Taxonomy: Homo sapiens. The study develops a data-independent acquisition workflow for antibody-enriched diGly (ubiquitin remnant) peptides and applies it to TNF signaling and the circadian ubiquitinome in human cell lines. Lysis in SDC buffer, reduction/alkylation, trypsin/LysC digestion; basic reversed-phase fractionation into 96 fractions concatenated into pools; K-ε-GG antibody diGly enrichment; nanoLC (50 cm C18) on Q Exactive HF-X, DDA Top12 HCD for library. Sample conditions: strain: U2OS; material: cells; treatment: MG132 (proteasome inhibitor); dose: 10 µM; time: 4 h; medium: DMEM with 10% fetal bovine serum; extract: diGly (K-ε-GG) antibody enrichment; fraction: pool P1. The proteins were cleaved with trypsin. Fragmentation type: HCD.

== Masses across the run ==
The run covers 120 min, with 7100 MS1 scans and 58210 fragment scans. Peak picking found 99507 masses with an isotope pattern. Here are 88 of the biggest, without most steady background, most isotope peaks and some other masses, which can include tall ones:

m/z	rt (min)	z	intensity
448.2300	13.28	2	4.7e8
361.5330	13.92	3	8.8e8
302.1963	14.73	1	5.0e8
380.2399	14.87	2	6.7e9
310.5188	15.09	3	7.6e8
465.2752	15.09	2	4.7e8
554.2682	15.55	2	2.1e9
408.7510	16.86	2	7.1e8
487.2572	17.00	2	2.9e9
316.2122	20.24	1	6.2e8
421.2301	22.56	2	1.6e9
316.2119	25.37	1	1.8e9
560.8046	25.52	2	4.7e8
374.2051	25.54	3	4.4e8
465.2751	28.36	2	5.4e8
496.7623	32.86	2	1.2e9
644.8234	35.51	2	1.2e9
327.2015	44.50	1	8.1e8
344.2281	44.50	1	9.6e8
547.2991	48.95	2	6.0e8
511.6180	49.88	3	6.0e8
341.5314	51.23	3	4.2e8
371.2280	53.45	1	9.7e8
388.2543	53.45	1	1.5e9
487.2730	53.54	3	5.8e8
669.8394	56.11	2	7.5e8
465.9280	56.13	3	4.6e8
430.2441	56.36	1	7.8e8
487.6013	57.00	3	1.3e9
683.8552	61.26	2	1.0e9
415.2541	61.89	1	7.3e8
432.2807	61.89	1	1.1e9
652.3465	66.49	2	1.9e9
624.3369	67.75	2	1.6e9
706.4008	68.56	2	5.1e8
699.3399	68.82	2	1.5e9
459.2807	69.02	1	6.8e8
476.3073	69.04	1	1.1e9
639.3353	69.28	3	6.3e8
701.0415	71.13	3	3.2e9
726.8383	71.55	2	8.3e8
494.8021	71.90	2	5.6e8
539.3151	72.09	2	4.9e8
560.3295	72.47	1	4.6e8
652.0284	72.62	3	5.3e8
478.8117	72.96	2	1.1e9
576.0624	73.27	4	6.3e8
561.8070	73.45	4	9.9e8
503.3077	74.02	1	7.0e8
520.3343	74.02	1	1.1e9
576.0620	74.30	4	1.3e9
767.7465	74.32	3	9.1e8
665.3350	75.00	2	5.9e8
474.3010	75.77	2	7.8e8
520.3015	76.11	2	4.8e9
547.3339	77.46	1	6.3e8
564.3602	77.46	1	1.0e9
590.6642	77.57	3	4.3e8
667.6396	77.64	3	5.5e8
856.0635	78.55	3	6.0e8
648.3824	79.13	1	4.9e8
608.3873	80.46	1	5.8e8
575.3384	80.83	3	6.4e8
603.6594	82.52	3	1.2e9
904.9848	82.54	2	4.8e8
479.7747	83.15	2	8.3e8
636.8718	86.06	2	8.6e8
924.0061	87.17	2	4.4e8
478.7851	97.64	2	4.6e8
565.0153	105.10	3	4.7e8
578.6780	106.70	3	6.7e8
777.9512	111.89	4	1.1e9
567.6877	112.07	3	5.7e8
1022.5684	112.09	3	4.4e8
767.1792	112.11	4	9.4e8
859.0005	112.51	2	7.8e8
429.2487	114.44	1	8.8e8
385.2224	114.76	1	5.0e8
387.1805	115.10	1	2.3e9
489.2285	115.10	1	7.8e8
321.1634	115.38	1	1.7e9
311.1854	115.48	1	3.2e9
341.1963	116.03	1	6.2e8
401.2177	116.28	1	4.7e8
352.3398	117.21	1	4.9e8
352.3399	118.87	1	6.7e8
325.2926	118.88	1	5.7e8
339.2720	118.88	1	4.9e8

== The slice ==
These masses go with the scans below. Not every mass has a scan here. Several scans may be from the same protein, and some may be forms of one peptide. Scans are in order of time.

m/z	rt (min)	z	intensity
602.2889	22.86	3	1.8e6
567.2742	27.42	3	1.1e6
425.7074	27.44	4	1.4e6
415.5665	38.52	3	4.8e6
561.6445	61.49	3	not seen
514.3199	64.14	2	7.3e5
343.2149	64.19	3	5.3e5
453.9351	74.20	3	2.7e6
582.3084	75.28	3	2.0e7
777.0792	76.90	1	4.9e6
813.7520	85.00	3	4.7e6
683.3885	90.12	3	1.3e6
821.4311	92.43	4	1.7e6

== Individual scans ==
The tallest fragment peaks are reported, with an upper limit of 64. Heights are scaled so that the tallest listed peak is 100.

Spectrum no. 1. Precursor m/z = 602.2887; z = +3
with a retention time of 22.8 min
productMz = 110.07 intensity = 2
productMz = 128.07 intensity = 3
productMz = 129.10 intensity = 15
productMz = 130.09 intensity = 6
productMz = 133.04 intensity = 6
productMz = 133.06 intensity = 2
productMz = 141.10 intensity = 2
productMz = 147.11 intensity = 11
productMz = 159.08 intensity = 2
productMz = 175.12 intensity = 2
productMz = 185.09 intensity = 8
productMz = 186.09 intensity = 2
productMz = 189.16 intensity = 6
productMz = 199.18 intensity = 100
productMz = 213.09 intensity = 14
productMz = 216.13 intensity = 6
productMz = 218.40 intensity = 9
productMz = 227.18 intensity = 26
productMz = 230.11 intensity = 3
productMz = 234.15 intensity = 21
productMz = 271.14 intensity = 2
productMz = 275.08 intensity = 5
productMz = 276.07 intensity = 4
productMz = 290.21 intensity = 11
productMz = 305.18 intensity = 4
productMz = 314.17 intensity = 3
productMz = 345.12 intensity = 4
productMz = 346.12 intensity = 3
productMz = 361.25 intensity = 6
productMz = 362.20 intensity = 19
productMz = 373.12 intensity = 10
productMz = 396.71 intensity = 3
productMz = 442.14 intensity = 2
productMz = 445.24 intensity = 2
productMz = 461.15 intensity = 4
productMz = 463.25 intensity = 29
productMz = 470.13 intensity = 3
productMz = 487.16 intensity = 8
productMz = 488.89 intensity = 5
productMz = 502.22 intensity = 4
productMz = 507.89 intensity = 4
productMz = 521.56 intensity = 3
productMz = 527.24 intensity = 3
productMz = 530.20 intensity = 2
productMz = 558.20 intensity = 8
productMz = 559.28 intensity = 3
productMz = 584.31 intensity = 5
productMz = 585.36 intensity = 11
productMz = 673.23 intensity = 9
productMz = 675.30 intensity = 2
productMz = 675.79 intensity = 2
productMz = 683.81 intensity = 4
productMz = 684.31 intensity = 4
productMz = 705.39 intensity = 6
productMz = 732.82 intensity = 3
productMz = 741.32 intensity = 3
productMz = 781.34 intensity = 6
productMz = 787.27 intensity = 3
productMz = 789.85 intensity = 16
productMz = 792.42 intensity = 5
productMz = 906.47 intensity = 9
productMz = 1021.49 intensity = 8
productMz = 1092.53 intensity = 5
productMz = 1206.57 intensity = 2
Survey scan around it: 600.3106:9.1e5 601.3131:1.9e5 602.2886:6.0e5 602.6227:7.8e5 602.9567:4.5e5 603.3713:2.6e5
Ion assignments: {"y1 +K": 147.11, "y2 +S": 234.15, "y3 +A": 305.18, "y4 +G": 362.20, "y5 +T": 463.25, "y6 +K[GG]": 705.39, "y7 +S": 792.42, "y7 2+": 396.71, "y8 +N": 906.47, "y9 +D": 1021.49, "y10 +A": 1092.53, "y11 +N": 1206.57, "y12 2+ +C[Carbamidomethyl]": 683.81, "y13 2+ +D": 741.32, "y14 2+ +P": 789.85, "b2 +II": 227.18, "y1-H2O": 129.10, "y1-NH3": 130.09, "y2-H2O": 216.13, "y5-H2O": 445.24, "y12-NH3 2+": 675.30, "a2": 199.18, "internal TG": 159.08, "internal PD-CO": 185.09, "internal NA": 186.09, "internal PD": 213.09, "internal TGA": 230.11, "internal C[Carbamidomethyl]N": 275.08, "internal DC[Carbamidomethyl]": 276.07, "internal C[Carbamidomethyl]NA": 346.12, "internal PDC[Carbamidomethyl]": 373.12, "internal DC[Carbamidomethyl]NA": 461.15, "internal PDC[Carbamidomethyl]N": 487.16, "internal PDC[Carbamidomethyl]NA": 558.20, "internal PDC[Carbamidomethyl]NAD": 673.23, "imm. C(cam)": 133.04, "y12-NH3 2+ isotope": 675.79, "y12 2+ isotope": 684.31}
Suggested sequence: IIPDC[Carbamidomethyl]NADNSK[GG]TGASK [0.99]
Source protein: Upstream stimulatory factor 2 (USF2, Q15853)

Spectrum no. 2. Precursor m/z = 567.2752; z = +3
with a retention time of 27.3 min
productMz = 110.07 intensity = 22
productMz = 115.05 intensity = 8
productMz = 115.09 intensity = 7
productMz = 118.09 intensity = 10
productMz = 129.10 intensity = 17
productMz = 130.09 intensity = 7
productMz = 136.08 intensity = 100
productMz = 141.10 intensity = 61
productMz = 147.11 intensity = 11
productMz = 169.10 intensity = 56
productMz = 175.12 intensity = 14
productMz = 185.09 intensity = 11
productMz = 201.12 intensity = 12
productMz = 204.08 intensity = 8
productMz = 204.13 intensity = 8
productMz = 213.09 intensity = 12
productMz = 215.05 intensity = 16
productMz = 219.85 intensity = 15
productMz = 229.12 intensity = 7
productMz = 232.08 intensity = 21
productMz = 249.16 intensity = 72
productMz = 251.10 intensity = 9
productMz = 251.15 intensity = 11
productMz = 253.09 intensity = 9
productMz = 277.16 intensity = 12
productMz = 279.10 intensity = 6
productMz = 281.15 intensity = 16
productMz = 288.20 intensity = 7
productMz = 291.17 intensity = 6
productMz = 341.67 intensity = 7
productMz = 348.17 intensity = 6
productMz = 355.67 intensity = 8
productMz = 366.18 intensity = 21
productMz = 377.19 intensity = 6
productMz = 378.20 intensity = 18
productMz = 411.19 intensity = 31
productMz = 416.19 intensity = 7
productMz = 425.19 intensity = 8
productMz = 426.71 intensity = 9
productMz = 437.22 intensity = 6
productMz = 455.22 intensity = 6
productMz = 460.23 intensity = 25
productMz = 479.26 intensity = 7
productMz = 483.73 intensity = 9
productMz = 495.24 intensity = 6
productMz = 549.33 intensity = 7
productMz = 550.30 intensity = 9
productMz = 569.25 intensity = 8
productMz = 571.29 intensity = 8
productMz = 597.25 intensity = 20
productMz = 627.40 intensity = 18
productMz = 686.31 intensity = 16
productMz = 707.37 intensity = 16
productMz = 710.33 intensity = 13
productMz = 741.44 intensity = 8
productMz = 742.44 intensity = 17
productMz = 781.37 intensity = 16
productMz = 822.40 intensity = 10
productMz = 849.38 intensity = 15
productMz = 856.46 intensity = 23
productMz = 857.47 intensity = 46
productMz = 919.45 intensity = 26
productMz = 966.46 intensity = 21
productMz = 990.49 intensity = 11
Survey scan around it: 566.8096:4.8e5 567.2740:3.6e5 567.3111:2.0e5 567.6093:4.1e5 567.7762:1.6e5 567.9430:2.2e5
Ion assignments: {"y1 +K": 147.11, "y2 +G": 204.13, "y3 +S": 291.17, "y4 +S": 378.20, "y6 +SK[GG]": 707.37, "y7 +D": 822.40, "y8 +P": 919.45, "y8 2+": 460.23, "y9 +A": 990.49, "b2 +AC[Carbamidomethyl]": 232.08, "b5 +LDH": 597.25, "b6 +L": 710.33, "b6 2+": 355.67, "b7 +A": 781.37, "y1-H2O": 129.10, "y1-NH3": 130.09, "a2": 204.08, "a5": 569.25, "internal LDH": 366.18, "internal DHLA": 437.22, "internal LDHL": 479.26, "imm. H": 110.07}
Suggested sequence: AC[Carbamidomethyl]LDHLAPDSK[GG]SSGK [0.99]
Source protein: Ras GTPase-activating-like protein IQGAP3 (IQGAP3, Q86VI3)

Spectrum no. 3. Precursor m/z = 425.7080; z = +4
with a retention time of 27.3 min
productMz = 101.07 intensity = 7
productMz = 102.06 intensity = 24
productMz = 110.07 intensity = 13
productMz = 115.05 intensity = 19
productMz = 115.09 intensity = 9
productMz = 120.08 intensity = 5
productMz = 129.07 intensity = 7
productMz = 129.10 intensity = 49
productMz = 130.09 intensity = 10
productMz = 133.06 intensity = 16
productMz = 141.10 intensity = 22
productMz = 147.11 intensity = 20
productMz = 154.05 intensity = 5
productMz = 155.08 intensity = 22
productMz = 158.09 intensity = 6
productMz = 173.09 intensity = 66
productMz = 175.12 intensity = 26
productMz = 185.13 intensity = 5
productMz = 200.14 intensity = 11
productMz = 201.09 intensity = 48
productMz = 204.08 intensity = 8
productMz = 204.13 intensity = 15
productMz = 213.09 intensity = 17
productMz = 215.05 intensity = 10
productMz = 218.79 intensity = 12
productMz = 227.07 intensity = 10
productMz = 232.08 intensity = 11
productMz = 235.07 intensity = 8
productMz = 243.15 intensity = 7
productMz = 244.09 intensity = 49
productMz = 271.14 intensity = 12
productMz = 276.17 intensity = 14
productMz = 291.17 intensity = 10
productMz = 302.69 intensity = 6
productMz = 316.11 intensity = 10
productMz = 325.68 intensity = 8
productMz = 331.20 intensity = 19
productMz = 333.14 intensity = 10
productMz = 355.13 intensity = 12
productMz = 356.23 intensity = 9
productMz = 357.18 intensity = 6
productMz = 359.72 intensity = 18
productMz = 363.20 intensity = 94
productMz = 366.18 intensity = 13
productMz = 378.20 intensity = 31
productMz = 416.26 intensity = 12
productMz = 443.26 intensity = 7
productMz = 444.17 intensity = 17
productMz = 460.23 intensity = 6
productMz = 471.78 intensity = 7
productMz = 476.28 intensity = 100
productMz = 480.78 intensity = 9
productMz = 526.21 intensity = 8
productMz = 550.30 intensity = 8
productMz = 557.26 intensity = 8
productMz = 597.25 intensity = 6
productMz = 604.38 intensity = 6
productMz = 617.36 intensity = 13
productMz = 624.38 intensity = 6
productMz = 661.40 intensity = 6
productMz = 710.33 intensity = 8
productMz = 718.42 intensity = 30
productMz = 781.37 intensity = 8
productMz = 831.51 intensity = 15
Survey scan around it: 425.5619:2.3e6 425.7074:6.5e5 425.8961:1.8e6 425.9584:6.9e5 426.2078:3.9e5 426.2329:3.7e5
Same neutral mass as scan 2, at another charge and at about the same time. Shared peaks include that scan's b5, b6, b7, y1, y2, y3, y4 and y8 2+.
Ion assignments: {"y1 +K": 147.11, "y2 +G": 204.13, "y3 +S": 291.17, "y4 +S": 378.20, "y8 2+": 460.23, "b2 +AC[Carbamidomethyl]": 232.08, "b5 +LDH": 597.25, "b6 +L": 710.33, "b7 +A": 781.37, "y1-H2O": 129.10, "y1-NH3": 130.09, "a2": 204.08, "imm. H": 110.07}
Suggested sequence: AC[Carbamidomethyl]LDHLAPDSK[GG]SSGK [0.90]
Source protein: Ras GTPase-activating-like protein IQGAP3 (IQGAP3, Q86VI3)

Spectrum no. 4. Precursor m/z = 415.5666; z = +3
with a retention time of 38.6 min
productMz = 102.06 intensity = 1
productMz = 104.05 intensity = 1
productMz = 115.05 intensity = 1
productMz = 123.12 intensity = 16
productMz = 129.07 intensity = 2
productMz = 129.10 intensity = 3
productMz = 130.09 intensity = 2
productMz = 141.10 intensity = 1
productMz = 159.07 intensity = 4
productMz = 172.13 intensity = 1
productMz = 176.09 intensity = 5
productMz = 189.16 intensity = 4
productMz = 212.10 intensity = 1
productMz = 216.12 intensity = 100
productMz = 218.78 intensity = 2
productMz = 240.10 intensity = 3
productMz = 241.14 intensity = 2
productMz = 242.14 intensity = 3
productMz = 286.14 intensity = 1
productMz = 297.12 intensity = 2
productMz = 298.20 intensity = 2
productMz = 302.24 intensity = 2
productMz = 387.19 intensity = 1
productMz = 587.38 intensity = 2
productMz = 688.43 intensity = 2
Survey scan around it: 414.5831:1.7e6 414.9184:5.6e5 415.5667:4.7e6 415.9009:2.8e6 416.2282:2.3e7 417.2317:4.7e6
Ion assignments: no ion series assigned
Suggested sequence: no reliable match

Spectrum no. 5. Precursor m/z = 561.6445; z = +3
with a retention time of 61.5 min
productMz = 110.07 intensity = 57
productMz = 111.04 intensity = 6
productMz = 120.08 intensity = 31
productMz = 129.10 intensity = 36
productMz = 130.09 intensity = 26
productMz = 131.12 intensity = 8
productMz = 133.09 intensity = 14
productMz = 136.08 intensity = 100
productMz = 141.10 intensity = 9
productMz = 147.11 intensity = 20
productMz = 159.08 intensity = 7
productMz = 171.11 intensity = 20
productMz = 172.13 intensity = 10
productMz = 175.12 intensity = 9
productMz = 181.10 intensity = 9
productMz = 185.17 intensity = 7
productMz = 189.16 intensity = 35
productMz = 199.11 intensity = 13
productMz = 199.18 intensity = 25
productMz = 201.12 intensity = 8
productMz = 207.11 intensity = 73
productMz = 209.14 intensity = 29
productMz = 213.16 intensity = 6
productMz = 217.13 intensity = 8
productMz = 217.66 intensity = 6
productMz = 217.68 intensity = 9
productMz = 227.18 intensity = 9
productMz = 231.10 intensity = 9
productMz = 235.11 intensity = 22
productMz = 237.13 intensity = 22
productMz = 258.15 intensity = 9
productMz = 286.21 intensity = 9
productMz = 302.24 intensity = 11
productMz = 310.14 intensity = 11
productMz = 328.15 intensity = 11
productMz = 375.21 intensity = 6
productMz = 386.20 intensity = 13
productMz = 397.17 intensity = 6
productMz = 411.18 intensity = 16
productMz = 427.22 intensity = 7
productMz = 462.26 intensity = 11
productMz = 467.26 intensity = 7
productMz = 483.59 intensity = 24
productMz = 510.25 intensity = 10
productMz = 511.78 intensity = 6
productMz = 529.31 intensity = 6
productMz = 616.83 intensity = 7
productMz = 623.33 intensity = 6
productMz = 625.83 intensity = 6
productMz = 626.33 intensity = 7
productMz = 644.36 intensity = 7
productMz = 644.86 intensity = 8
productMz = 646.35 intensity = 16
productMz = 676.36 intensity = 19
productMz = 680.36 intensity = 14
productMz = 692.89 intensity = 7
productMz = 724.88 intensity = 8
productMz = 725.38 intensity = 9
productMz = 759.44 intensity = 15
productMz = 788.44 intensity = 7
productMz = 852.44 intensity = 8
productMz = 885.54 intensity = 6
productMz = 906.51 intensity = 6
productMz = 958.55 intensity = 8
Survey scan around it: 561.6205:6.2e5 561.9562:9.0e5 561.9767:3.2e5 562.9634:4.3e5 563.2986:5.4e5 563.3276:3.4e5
Ion assignments: {"y1 +K": 147.11, "y4 +K[GG]EQ": 646.35, "y5 +L": 759.44, "y6 +F": 906.51, "b3 +LC[Carbamidomethyl]H": 411.18, "b4 +V": 510.25, "b5 +L": 623.33, "b6 +G": 680.36, "y1-H2O": 129.10, "y1-NH3": 130.09, "y2-NH3": 258.15, "y3-H2O": 386.20, "internal C[Carbamidomethyl]HV": 397.17, "imm. H": 110.07, "imm. F": 120.08}
Suggested sequence: LC[Carbamidomethyl]HVLGPFLK[GG]EQK [0.90]
Source protein: Unhealthy ribosome biogenesis protein 2 homolog (URB2, Q14146)

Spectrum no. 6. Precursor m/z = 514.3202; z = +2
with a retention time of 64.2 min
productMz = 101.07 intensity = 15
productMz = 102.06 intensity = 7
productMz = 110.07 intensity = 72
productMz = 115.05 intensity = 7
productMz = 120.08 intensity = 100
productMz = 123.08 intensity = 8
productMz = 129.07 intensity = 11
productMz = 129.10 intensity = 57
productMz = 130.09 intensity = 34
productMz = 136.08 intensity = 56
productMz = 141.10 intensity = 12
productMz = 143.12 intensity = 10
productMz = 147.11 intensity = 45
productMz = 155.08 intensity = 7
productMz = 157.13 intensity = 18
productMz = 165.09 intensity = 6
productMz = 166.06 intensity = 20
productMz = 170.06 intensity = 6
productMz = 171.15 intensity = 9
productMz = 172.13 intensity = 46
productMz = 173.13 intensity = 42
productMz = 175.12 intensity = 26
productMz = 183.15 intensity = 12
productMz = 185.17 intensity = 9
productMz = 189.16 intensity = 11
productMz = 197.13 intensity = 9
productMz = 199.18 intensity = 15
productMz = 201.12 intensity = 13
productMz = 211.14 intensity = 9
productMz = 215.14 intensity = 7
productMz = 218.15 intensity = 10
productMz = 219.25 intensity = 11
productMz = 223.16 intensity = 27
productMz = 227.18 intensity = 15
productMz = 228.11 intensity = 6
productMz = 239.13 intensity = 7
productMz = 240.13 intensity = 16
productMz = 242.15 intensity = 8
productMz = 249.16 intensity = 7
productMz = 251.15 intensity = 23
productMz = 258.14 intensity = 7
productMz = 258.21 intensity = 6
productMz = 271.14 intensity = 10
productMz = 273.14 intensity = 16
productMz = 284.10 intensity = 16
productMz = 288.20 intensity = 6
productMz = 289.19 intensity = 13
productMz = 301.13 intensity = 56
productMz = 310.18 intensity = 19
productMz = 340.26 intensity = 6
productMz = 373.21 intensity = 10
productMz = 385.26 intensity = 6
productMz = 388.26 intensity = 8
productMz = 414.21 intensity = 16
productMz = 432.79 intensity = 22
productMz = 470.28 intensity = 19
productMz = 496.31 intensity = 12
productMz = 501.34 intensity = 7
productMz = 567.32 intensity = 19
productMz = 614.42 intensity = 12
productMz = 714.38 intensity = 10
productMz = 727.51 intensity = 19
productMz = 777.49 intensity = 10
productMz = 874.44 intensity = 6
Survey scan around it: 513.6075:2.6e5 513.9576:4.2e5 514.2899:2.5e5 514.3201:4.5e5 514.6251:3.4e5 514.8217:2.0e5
Ion assignments: {"y1 +K": 147.11, "y2 +A": 218.15, "y3 +A": 289.19, "y4 +V": 388.26, "y5 +L": 501.34, "y6 +L": 614.42, "y7 +L": 727.51, "y8 2+ +H": 432.79, "b2 +YH": 301.13, "b3 +L": 414.21, "y1-H2O": 129.10, "y1-NH3": 130.09, "y2-NH3": 201.12, "a2": 273.14, "internal VAA": 242.15, "internal LLL": 340.26, "imm. H": 110.07, "imm. Y": 136.08}
Suggested sequence: YHLLLVAAK [0.99]
Source protein: Ras GTPase-activating-like protein IQGAP3 (IQGAP3, Q86VI3)

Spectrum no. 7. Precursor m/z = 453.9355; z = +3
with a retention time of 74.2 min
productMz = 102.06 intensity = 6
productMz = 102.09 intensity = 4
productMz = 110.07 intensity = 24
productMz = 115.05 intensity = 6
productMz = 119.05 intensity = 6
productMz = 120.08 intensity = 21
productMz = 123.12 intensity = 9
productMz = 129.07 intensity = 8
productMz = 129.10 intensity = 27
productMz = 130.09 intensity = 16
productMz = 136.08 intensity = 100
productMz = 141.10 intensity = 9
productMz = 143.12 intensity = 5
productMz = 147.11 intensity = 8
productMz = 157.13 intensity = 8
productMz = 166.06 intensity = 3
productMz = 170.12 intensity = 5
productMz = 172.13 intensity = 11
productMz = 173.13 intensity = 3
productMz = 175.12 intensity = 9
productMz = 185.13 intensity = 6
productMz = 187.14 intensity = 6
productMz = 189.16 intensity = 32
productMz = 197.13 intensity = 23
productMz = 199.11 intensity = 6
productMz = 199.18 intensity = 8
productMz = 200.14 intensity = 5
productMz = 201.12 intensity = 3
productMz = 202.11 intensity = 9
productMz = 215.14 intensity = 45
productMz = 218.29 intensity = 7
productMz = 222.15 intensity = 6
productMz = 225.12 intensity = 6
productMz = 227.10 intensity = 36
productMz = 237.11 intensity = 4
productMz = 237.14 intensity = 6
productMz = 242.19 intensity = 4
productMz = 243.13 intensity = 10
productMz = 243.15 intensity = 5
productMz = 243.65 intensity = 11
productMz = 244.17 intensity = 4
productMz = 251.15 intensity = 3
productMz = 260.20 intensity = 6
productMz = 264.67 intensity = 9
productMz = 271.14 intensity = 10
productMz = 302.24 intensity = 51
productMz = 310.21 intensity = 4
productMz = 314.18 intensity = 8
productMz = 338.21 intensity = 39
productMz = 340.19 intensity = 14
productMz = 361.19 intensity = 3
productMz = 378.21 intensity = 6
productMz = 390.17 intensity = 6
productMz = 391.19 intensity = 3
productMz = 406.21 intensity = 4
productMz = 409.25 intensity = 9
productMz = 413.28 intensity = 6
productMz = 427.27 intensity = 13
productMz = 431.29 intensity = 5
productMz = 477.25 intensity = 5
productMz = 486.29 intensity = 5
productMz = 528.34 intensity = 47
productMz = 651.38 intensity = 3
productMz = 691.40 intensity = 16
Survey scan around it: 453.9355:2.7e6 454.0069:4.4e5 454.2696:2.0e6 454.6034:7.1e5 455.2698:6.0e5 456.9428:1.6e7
Ion assignments: no ion series assigned
Suggested sequence: no reliable match

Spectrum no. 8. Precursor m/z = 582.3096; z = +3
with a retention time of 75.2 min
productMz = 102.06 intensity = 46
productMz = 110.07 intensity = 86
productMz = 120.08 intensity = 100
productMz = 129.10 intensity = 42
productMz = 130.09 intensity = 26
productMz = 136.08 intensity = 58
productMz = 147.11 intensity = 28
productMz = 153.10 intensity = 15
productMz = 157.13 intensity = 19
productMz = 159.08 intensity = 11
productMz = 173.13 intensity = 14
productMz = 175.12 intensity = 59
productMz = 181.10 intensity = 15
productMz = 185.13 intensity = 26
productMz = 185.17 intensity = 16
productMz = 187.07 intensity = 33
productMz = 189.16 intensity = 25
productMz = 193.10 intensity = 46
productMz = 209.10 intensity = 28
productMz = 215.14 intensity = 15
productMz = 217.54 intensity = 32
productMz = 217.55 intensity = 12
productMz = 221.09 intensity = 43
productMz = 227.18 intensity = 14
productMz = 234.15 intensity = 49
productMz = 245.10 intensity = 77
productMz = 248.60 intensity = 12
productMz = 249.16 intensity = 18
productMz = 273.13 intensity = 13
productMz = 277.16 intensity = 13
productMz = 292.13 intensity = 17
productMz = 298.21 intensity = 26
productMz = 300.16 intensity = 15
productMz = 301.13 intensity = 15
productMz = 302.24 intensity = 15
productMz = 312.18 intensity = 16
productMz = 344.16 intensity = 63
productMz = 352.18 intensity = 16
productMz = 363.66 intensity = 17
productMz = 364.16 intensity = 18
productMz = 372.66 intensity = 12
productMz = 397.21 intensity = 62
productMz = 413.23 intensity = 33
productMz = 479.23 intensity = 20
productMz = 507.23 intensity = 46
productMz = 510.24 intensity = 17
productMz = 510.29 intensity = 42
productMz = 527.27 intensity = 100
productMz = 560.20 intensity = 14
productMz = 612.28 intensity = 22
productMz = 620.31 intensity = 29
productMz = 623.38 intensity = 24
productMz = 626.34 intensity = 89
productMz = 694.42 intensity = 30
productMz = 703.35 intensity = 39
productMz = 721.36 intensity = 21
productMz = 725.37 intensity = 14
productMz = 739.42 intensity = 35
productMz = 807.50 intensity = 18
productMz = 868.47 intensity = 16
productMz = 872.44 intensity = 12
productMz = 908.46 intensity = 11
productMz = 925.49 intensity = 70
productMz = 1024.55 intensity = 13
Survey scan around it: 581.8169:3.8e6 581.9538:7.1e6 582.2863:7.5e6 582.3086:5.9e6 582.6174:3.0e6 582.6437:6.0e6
Ion assignments: {"y1 +R": 175.12, "y2 +H": 312.18, "y3 +T": 413.23, "y4 +N": 527.27, "y5 +V": 626.34, "y6 +L": 739.42, "y7 +E": 868.47, "y8 +G": 925.49, "y9 +V": 1024.55, "b2 +PM[Oxidation]": 245.10, "b3 +V": 344.16, "b4 +Y": 507.23, "b5 +I": 620.31, "b6 +T": 721.36, "y4-NH3": 510.24, "y8-NH3": 908.46, "b2-CH4SO": 181.10, "b6-H2O": 703.35, "a4": 479.23, "internal GE-CO": 159.08, "internal GE": 187.07, "internal IT": 215.14, "internal YI-CO": 249.16, "internal YI": 277.16, "internal GEL": 300.16, "imm. E": 102.06, "imm. H": 110.07, "imm. Y": 136.08}
Suggested sequence: PM[Oxidation]VYITVGELVNTHR [0.95]
Source protein: Ras GTPase-activating-like protein IQGAP3 (IQGAP3, Q86VI3)

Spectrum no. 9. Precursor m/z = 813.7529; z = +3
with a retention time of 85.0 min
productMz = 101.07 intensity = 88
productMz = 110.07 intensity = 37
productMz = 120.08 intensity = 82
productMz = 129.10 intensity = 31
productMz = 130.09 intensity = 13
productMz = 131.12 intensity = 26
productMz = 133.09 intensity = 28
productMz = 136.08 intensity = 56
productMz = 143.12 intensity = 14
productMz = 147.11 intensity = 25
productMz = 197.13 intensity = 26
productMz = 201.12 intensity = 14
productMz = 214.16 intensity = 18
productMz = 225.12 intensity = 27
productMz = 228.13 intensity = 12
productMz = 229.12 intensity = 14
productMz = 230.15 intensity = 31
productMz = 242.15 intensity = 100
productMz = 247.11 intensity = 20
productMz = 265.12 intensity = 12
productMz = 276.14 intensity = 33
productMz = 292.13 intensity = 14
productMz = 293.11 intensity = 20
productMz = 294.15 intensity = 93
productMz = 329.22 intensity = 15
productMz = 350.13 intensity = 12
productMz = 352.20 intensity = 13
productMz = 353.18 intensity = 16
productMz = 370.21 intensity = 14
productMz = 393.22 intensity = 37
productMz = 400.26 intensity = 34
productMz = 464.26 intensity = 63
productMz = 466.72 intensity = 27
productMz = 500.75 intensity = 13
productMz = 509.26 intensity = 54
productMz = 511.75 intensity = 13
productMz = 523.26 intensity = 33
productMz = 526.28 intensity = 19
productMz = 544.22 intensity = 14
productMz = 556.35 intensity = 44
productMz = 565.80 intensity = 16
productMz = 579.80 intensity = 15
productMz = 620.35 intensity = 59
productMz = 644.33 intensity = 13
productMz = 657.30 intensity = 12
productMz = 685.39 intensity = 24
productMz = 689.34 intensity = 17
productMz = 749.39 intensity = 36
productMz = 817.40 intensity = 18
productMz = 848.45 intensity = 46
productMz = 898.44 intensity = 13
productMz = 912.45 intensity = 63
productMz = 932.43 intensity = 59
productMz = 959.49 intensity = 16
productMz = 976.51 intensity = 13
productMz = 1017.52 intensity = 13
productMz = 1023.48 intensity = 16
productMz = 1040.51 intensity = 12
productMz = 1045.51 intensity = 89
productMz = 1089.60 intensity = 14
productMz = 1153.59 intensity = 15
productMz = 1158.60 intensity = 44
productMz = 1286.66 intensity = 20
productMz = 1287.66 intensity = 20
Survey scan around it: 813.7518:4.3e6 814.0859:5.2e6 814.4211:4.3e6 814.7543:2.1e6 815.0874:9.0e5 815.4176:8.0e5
Ion assignments: {"y1 +K": 147.11, "y2 +M[Oxidation]": 294.15, "y3 +V": 393.22, "y4 +A": 464.26, "y6 +GV": 620.35, "y7 +E": 749.39, "y8 +Y": 912.45, "y9 +Q": 1040.51, "y10 +L": 1153.59, "b2 +FQ": 276.14, "b4 +LH": 526.28, "b5 +Y": 689.34, "b6 +Q": 817.40, "b7 +D": 932.43, "b7 2+": 466.72, "b8 +L": 1045.51, "b8 2+": 523.26, "b9 +L": 1158.60, "b9 2+": 579.80, "b10 +Q": 1286.66, "y1-H2O": 129.10, "y1-NH3": 130.09, "y2-CH4SO": 230.15, "y3-CH4SO": 329.22, "y4-CH4SO": 400.26, "y6-CH4SO": 556.35, "y7-CH4SO": 685.39, "y8-CH4SO": 848.45, "y9-CH4SO": 976.51, "y9-NH3": 1023.48, "y9-H2O 2+": 511.75, "y10-CH4SO": 1089.60, "a8": 1017.52, "internal DL-CO": 201.12, "internal QL-CO": 214.16, "internal GVA": 228.13, "internal DL": 229.12, "internal QL": 242.15, "internal VM[Oxidation]": 247.11, "internal YE-CO": 265.12, "internal YQ": 292.13, "internal YE": 293.11, "internal YEG": 350.13, "internal QLQ": 370.21, "internal HYQD": 544.22, "imm. Q": 101.07, "imm. H": 110.07, "imm. F": 120.08, "imm. Y": 136.08, "b10 isotope": 1287.66}
Suggested sequence: FQLHYQDLLQLQYEGVAVM[Oxidation]K [0.99]
Source protein: Ras GTPase-activating-like protein IQGAP3 (IQGAP3, Q86VI3)

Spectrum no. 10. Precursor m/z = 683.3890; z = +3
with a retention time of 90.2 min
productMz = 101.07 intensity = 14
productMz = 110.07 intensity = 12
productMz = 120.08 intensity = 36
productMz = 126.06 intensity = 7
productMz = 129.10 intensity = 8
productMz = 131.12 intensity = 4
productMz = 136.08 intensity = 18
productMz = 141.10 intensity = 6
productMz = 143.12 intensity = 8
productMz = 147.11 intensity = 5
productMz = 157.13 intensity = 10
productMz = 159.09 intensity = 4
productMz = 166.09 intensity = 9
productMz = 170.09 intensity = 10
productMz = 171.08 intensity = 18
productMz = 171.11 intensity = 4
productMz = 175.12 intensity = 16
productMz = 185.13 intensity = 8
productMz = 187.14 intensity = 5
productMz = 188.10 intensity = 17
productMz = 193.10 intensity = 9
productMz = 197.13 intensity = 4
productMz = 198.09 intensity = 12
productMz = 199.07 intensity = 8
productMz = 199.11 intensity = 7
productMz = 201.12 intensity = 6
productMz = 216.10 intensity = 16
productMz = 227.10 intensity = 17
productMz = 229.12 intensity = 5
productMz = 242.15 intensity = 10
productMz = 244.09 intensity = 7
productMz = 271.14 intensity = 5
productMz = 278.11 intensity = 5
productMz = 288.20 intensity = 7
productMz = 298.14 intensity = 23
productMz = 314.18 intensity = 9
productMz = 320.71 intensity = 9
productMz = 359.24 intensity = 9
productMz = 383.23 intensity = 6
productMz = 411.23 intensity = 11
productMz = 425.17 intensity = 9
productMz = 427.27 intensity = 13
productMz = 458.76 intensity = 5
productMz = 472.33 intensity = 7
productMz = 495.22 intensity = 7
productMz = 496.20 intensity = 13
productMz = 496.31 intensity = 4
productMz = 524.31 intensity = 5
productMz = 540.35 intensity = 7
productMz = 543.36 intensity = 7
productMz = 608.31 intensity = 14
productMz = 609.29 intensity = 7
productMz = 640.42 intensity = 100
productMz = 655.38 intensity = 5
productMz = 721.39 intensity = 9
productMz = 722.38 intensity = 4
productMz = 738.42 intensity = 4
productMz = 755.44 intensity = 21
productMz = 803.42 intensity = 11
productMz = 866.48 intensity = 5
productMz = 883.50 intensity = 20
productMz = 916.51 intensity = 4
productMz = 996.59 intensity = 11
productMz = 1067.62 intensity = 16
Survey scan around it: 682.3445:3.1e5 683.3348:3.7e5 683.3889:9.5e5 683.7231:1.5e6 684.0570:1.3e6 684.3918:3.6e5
Ion assignments: {"y1 +R": 175.12, "y2 +L": 288.20, "y3 +A": 359.24, "y4 +L": 472.33, "y5 +A": 543.36, "y6 +P": 640.42, "y6 2+": 320.71, "y7 +D": 755.44, "y8 +Q": 883.50, "y9 +L": 996.59, "y10 +A": 1067.62, "y11 2+ +K[GG]": 655.38, "b2 +QS": 216.10, "y7-NH3": 738.42, "y8-NH3": 866.48, "b2-H2O": 198.09, "b2-NH3": 199.07, "b4-NH3": 425.17, "b5-H2O": 495.22, "b5-NH3": 496.20, "b6-H2O": 608.31, "b6-NH3": 609.29, "b7-H2O": 721.39, "a1": 101.07, "a2": 188.10, "internal AL-CO": 157.13, "internal AL": 185.13, "internal PE-CO": 199.11, "internal PE": 227.10, "internal LQ": 242.15, "internal QD": 244.09, "internal PEA": 298.14, "internal K[GG]A": 314.18, "internal PEAL": 411.23, "internal LK[GG]A": 427.27, "internal PEALL": 524.31, "internal ALLK[GG]": 540.35}
Suggested sequence: QSPEALLK[GG]ALQDPALALR [0.99]
Source protein: Ras GTPase-activating-like protein IQGAP3 (IQGAP3, Q86VI3)

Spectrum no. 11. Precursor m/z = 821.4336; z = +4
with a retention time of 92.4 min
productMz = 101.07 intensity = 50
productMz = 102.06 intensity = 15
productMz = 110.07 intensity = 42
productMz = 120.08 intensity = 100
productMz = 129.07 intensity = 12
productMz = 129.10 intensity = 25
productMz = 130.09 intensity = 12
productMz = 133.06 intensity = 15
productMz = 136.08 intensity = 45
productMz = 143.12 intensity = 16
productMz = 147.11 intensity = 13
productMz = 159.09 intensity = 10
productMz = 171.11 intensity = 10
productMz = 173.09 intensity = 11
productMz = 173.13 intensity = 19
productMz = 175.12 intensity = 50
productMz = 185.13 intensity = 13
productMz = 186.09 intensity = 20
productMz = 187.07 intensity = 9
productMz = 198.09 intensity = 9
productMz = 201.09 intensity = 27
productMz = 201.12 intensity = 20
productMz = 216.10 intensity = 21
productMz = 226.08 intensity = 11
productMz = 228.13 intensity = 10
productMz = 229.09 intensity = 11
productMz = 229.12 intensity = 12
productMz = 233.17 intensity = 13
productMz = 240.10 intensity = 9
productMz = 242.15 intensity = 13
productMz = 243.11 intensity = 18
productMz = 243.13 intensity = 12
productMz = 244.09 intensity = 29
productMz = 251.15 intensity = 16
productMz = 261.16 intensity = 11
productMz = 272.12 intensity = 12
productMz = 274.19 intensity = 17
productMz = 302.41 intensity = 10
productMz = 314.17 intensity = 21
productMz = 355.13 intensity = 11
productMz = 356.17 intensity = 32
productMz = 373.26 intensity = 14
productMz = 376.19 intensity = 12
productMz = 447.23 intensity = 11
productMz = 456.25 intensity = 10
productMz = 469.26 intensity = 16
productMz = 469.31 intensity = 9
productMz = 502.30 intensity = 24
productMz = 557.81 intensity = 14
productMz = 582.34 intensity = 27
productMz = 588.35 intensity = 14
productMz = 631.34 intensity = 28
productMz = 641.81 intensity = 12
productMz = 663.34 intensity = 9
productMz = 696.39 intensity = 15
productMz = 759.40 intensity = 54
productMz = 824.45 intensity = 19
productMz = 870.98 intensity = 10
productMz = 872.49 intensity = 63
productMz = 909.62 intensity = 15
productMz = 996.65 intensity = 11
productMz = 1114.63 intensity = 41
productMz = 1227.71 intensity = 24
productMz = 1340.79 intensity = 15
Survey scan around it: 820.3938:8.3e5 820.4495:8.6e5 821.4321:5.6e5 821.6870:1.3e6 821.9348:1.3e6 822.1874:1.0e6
Ion assignments: {"y1 +R": 175.12, "y2 +V": 274.19, "y3 +V": 373.26, "y4 +E": 502.30, "y5 +E": 631.34, "y6 +Q": 759.40, "y7 +L": 872.49, "y8 +K[GG]": 1114.63, "y8 2+": 557.81, "y9 +L": 1227.71, "y10 +L": 1340.79, "y14 2+": 870.98, "b3 +FAH": 356.17, "b4 +L": 469.26, "b5 +L": 582.34, "b6 +N": 696.39, "b7 +Q": 824.45, "b8 2+ +S": 456.25, "b11 2+ +QQD": 641.81, "b8-H2O 2+": 447.23, "internal AE-CO": 173.09, "internal LA": 185.13, "internal QS-H2O": 198.09, "internal AE": 201.09, "internal EV-CO": 201.12, "internal QS": 216.10, "internal LN": 228.13, "internal EV": 229.12, "internal FL-CO": 233.17, "internal LQ": 242.15, "internal NQ": 243.11, "internal EL": 243.13, "internal QD": 244.09, "internal HL": 251.15, "internal FL": 261.16, "internal AEA": 272.12, "internal LAE": 314.17, "internal DFL": 376.19, "internal LLK[GG]": 469.31, "imm. Q": 101.07, "imm. E": 102.06, "imm. H": 110.07, "imm. F": 120.08}
Suggested sequence: FAHLLNQSQQDFLAEAELLK[GG]LQEEVVR [0.99]
Source protein: Ras GTPase-activating-like protein IQGAP3 (IQGAP3, Q86VI3)

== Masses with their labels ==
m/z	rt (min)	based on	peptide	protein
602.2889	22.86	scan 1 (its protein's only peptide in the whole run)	IIPDC[Carbamidomethyl]NADNSK[GG]TGASK	USF2 (rests on one peptide)
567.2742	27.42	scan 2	AC[Carbamidomethyl]LDHLAPDSK[GG]SSGK	IQGAP3
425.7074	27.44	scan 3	AC[Carbamidomethyl]LDHLAPDSK[GG]SSGK	IQGAP3
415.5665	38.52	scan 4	not assigned	-
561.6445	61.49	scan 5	LC[Carbamidomethyl]HVLGPFLK[GG]EQK	URB2
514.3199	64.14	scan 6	YHLLLVAAK	IQGAP3
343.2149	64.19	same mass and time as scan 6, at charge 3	YHLLLVAAK	IQGAP3
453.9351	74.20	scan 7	not assigned	-
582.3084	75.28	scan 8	PM[Oxidation]VYITVGELVNTHR	IQGAP3
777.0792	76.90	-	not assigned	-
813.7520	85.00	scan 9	FQLHYQDLLQLQYEGVAVM[Oxidation]K	IQGAP3
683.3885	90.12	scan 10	QSPEALLK[GG]ALQDPALALR	IQGAP3
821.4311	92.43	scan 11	FAHLLNQSQQDFLAEAELLK[GG]LQEEVVR	IQGAP3

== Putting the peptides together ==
- Scans 2, 3, 6, 8, 9, 10 and 11: 6 peptides of Ras GTPase-activating-like protein IQGAP3 (IQGAP3, Q86VI3). These scans cover residues 307-324, 565-573, 857-883, 1277-1291, 1514-1528 and 1589-1608 of its 1631 residues.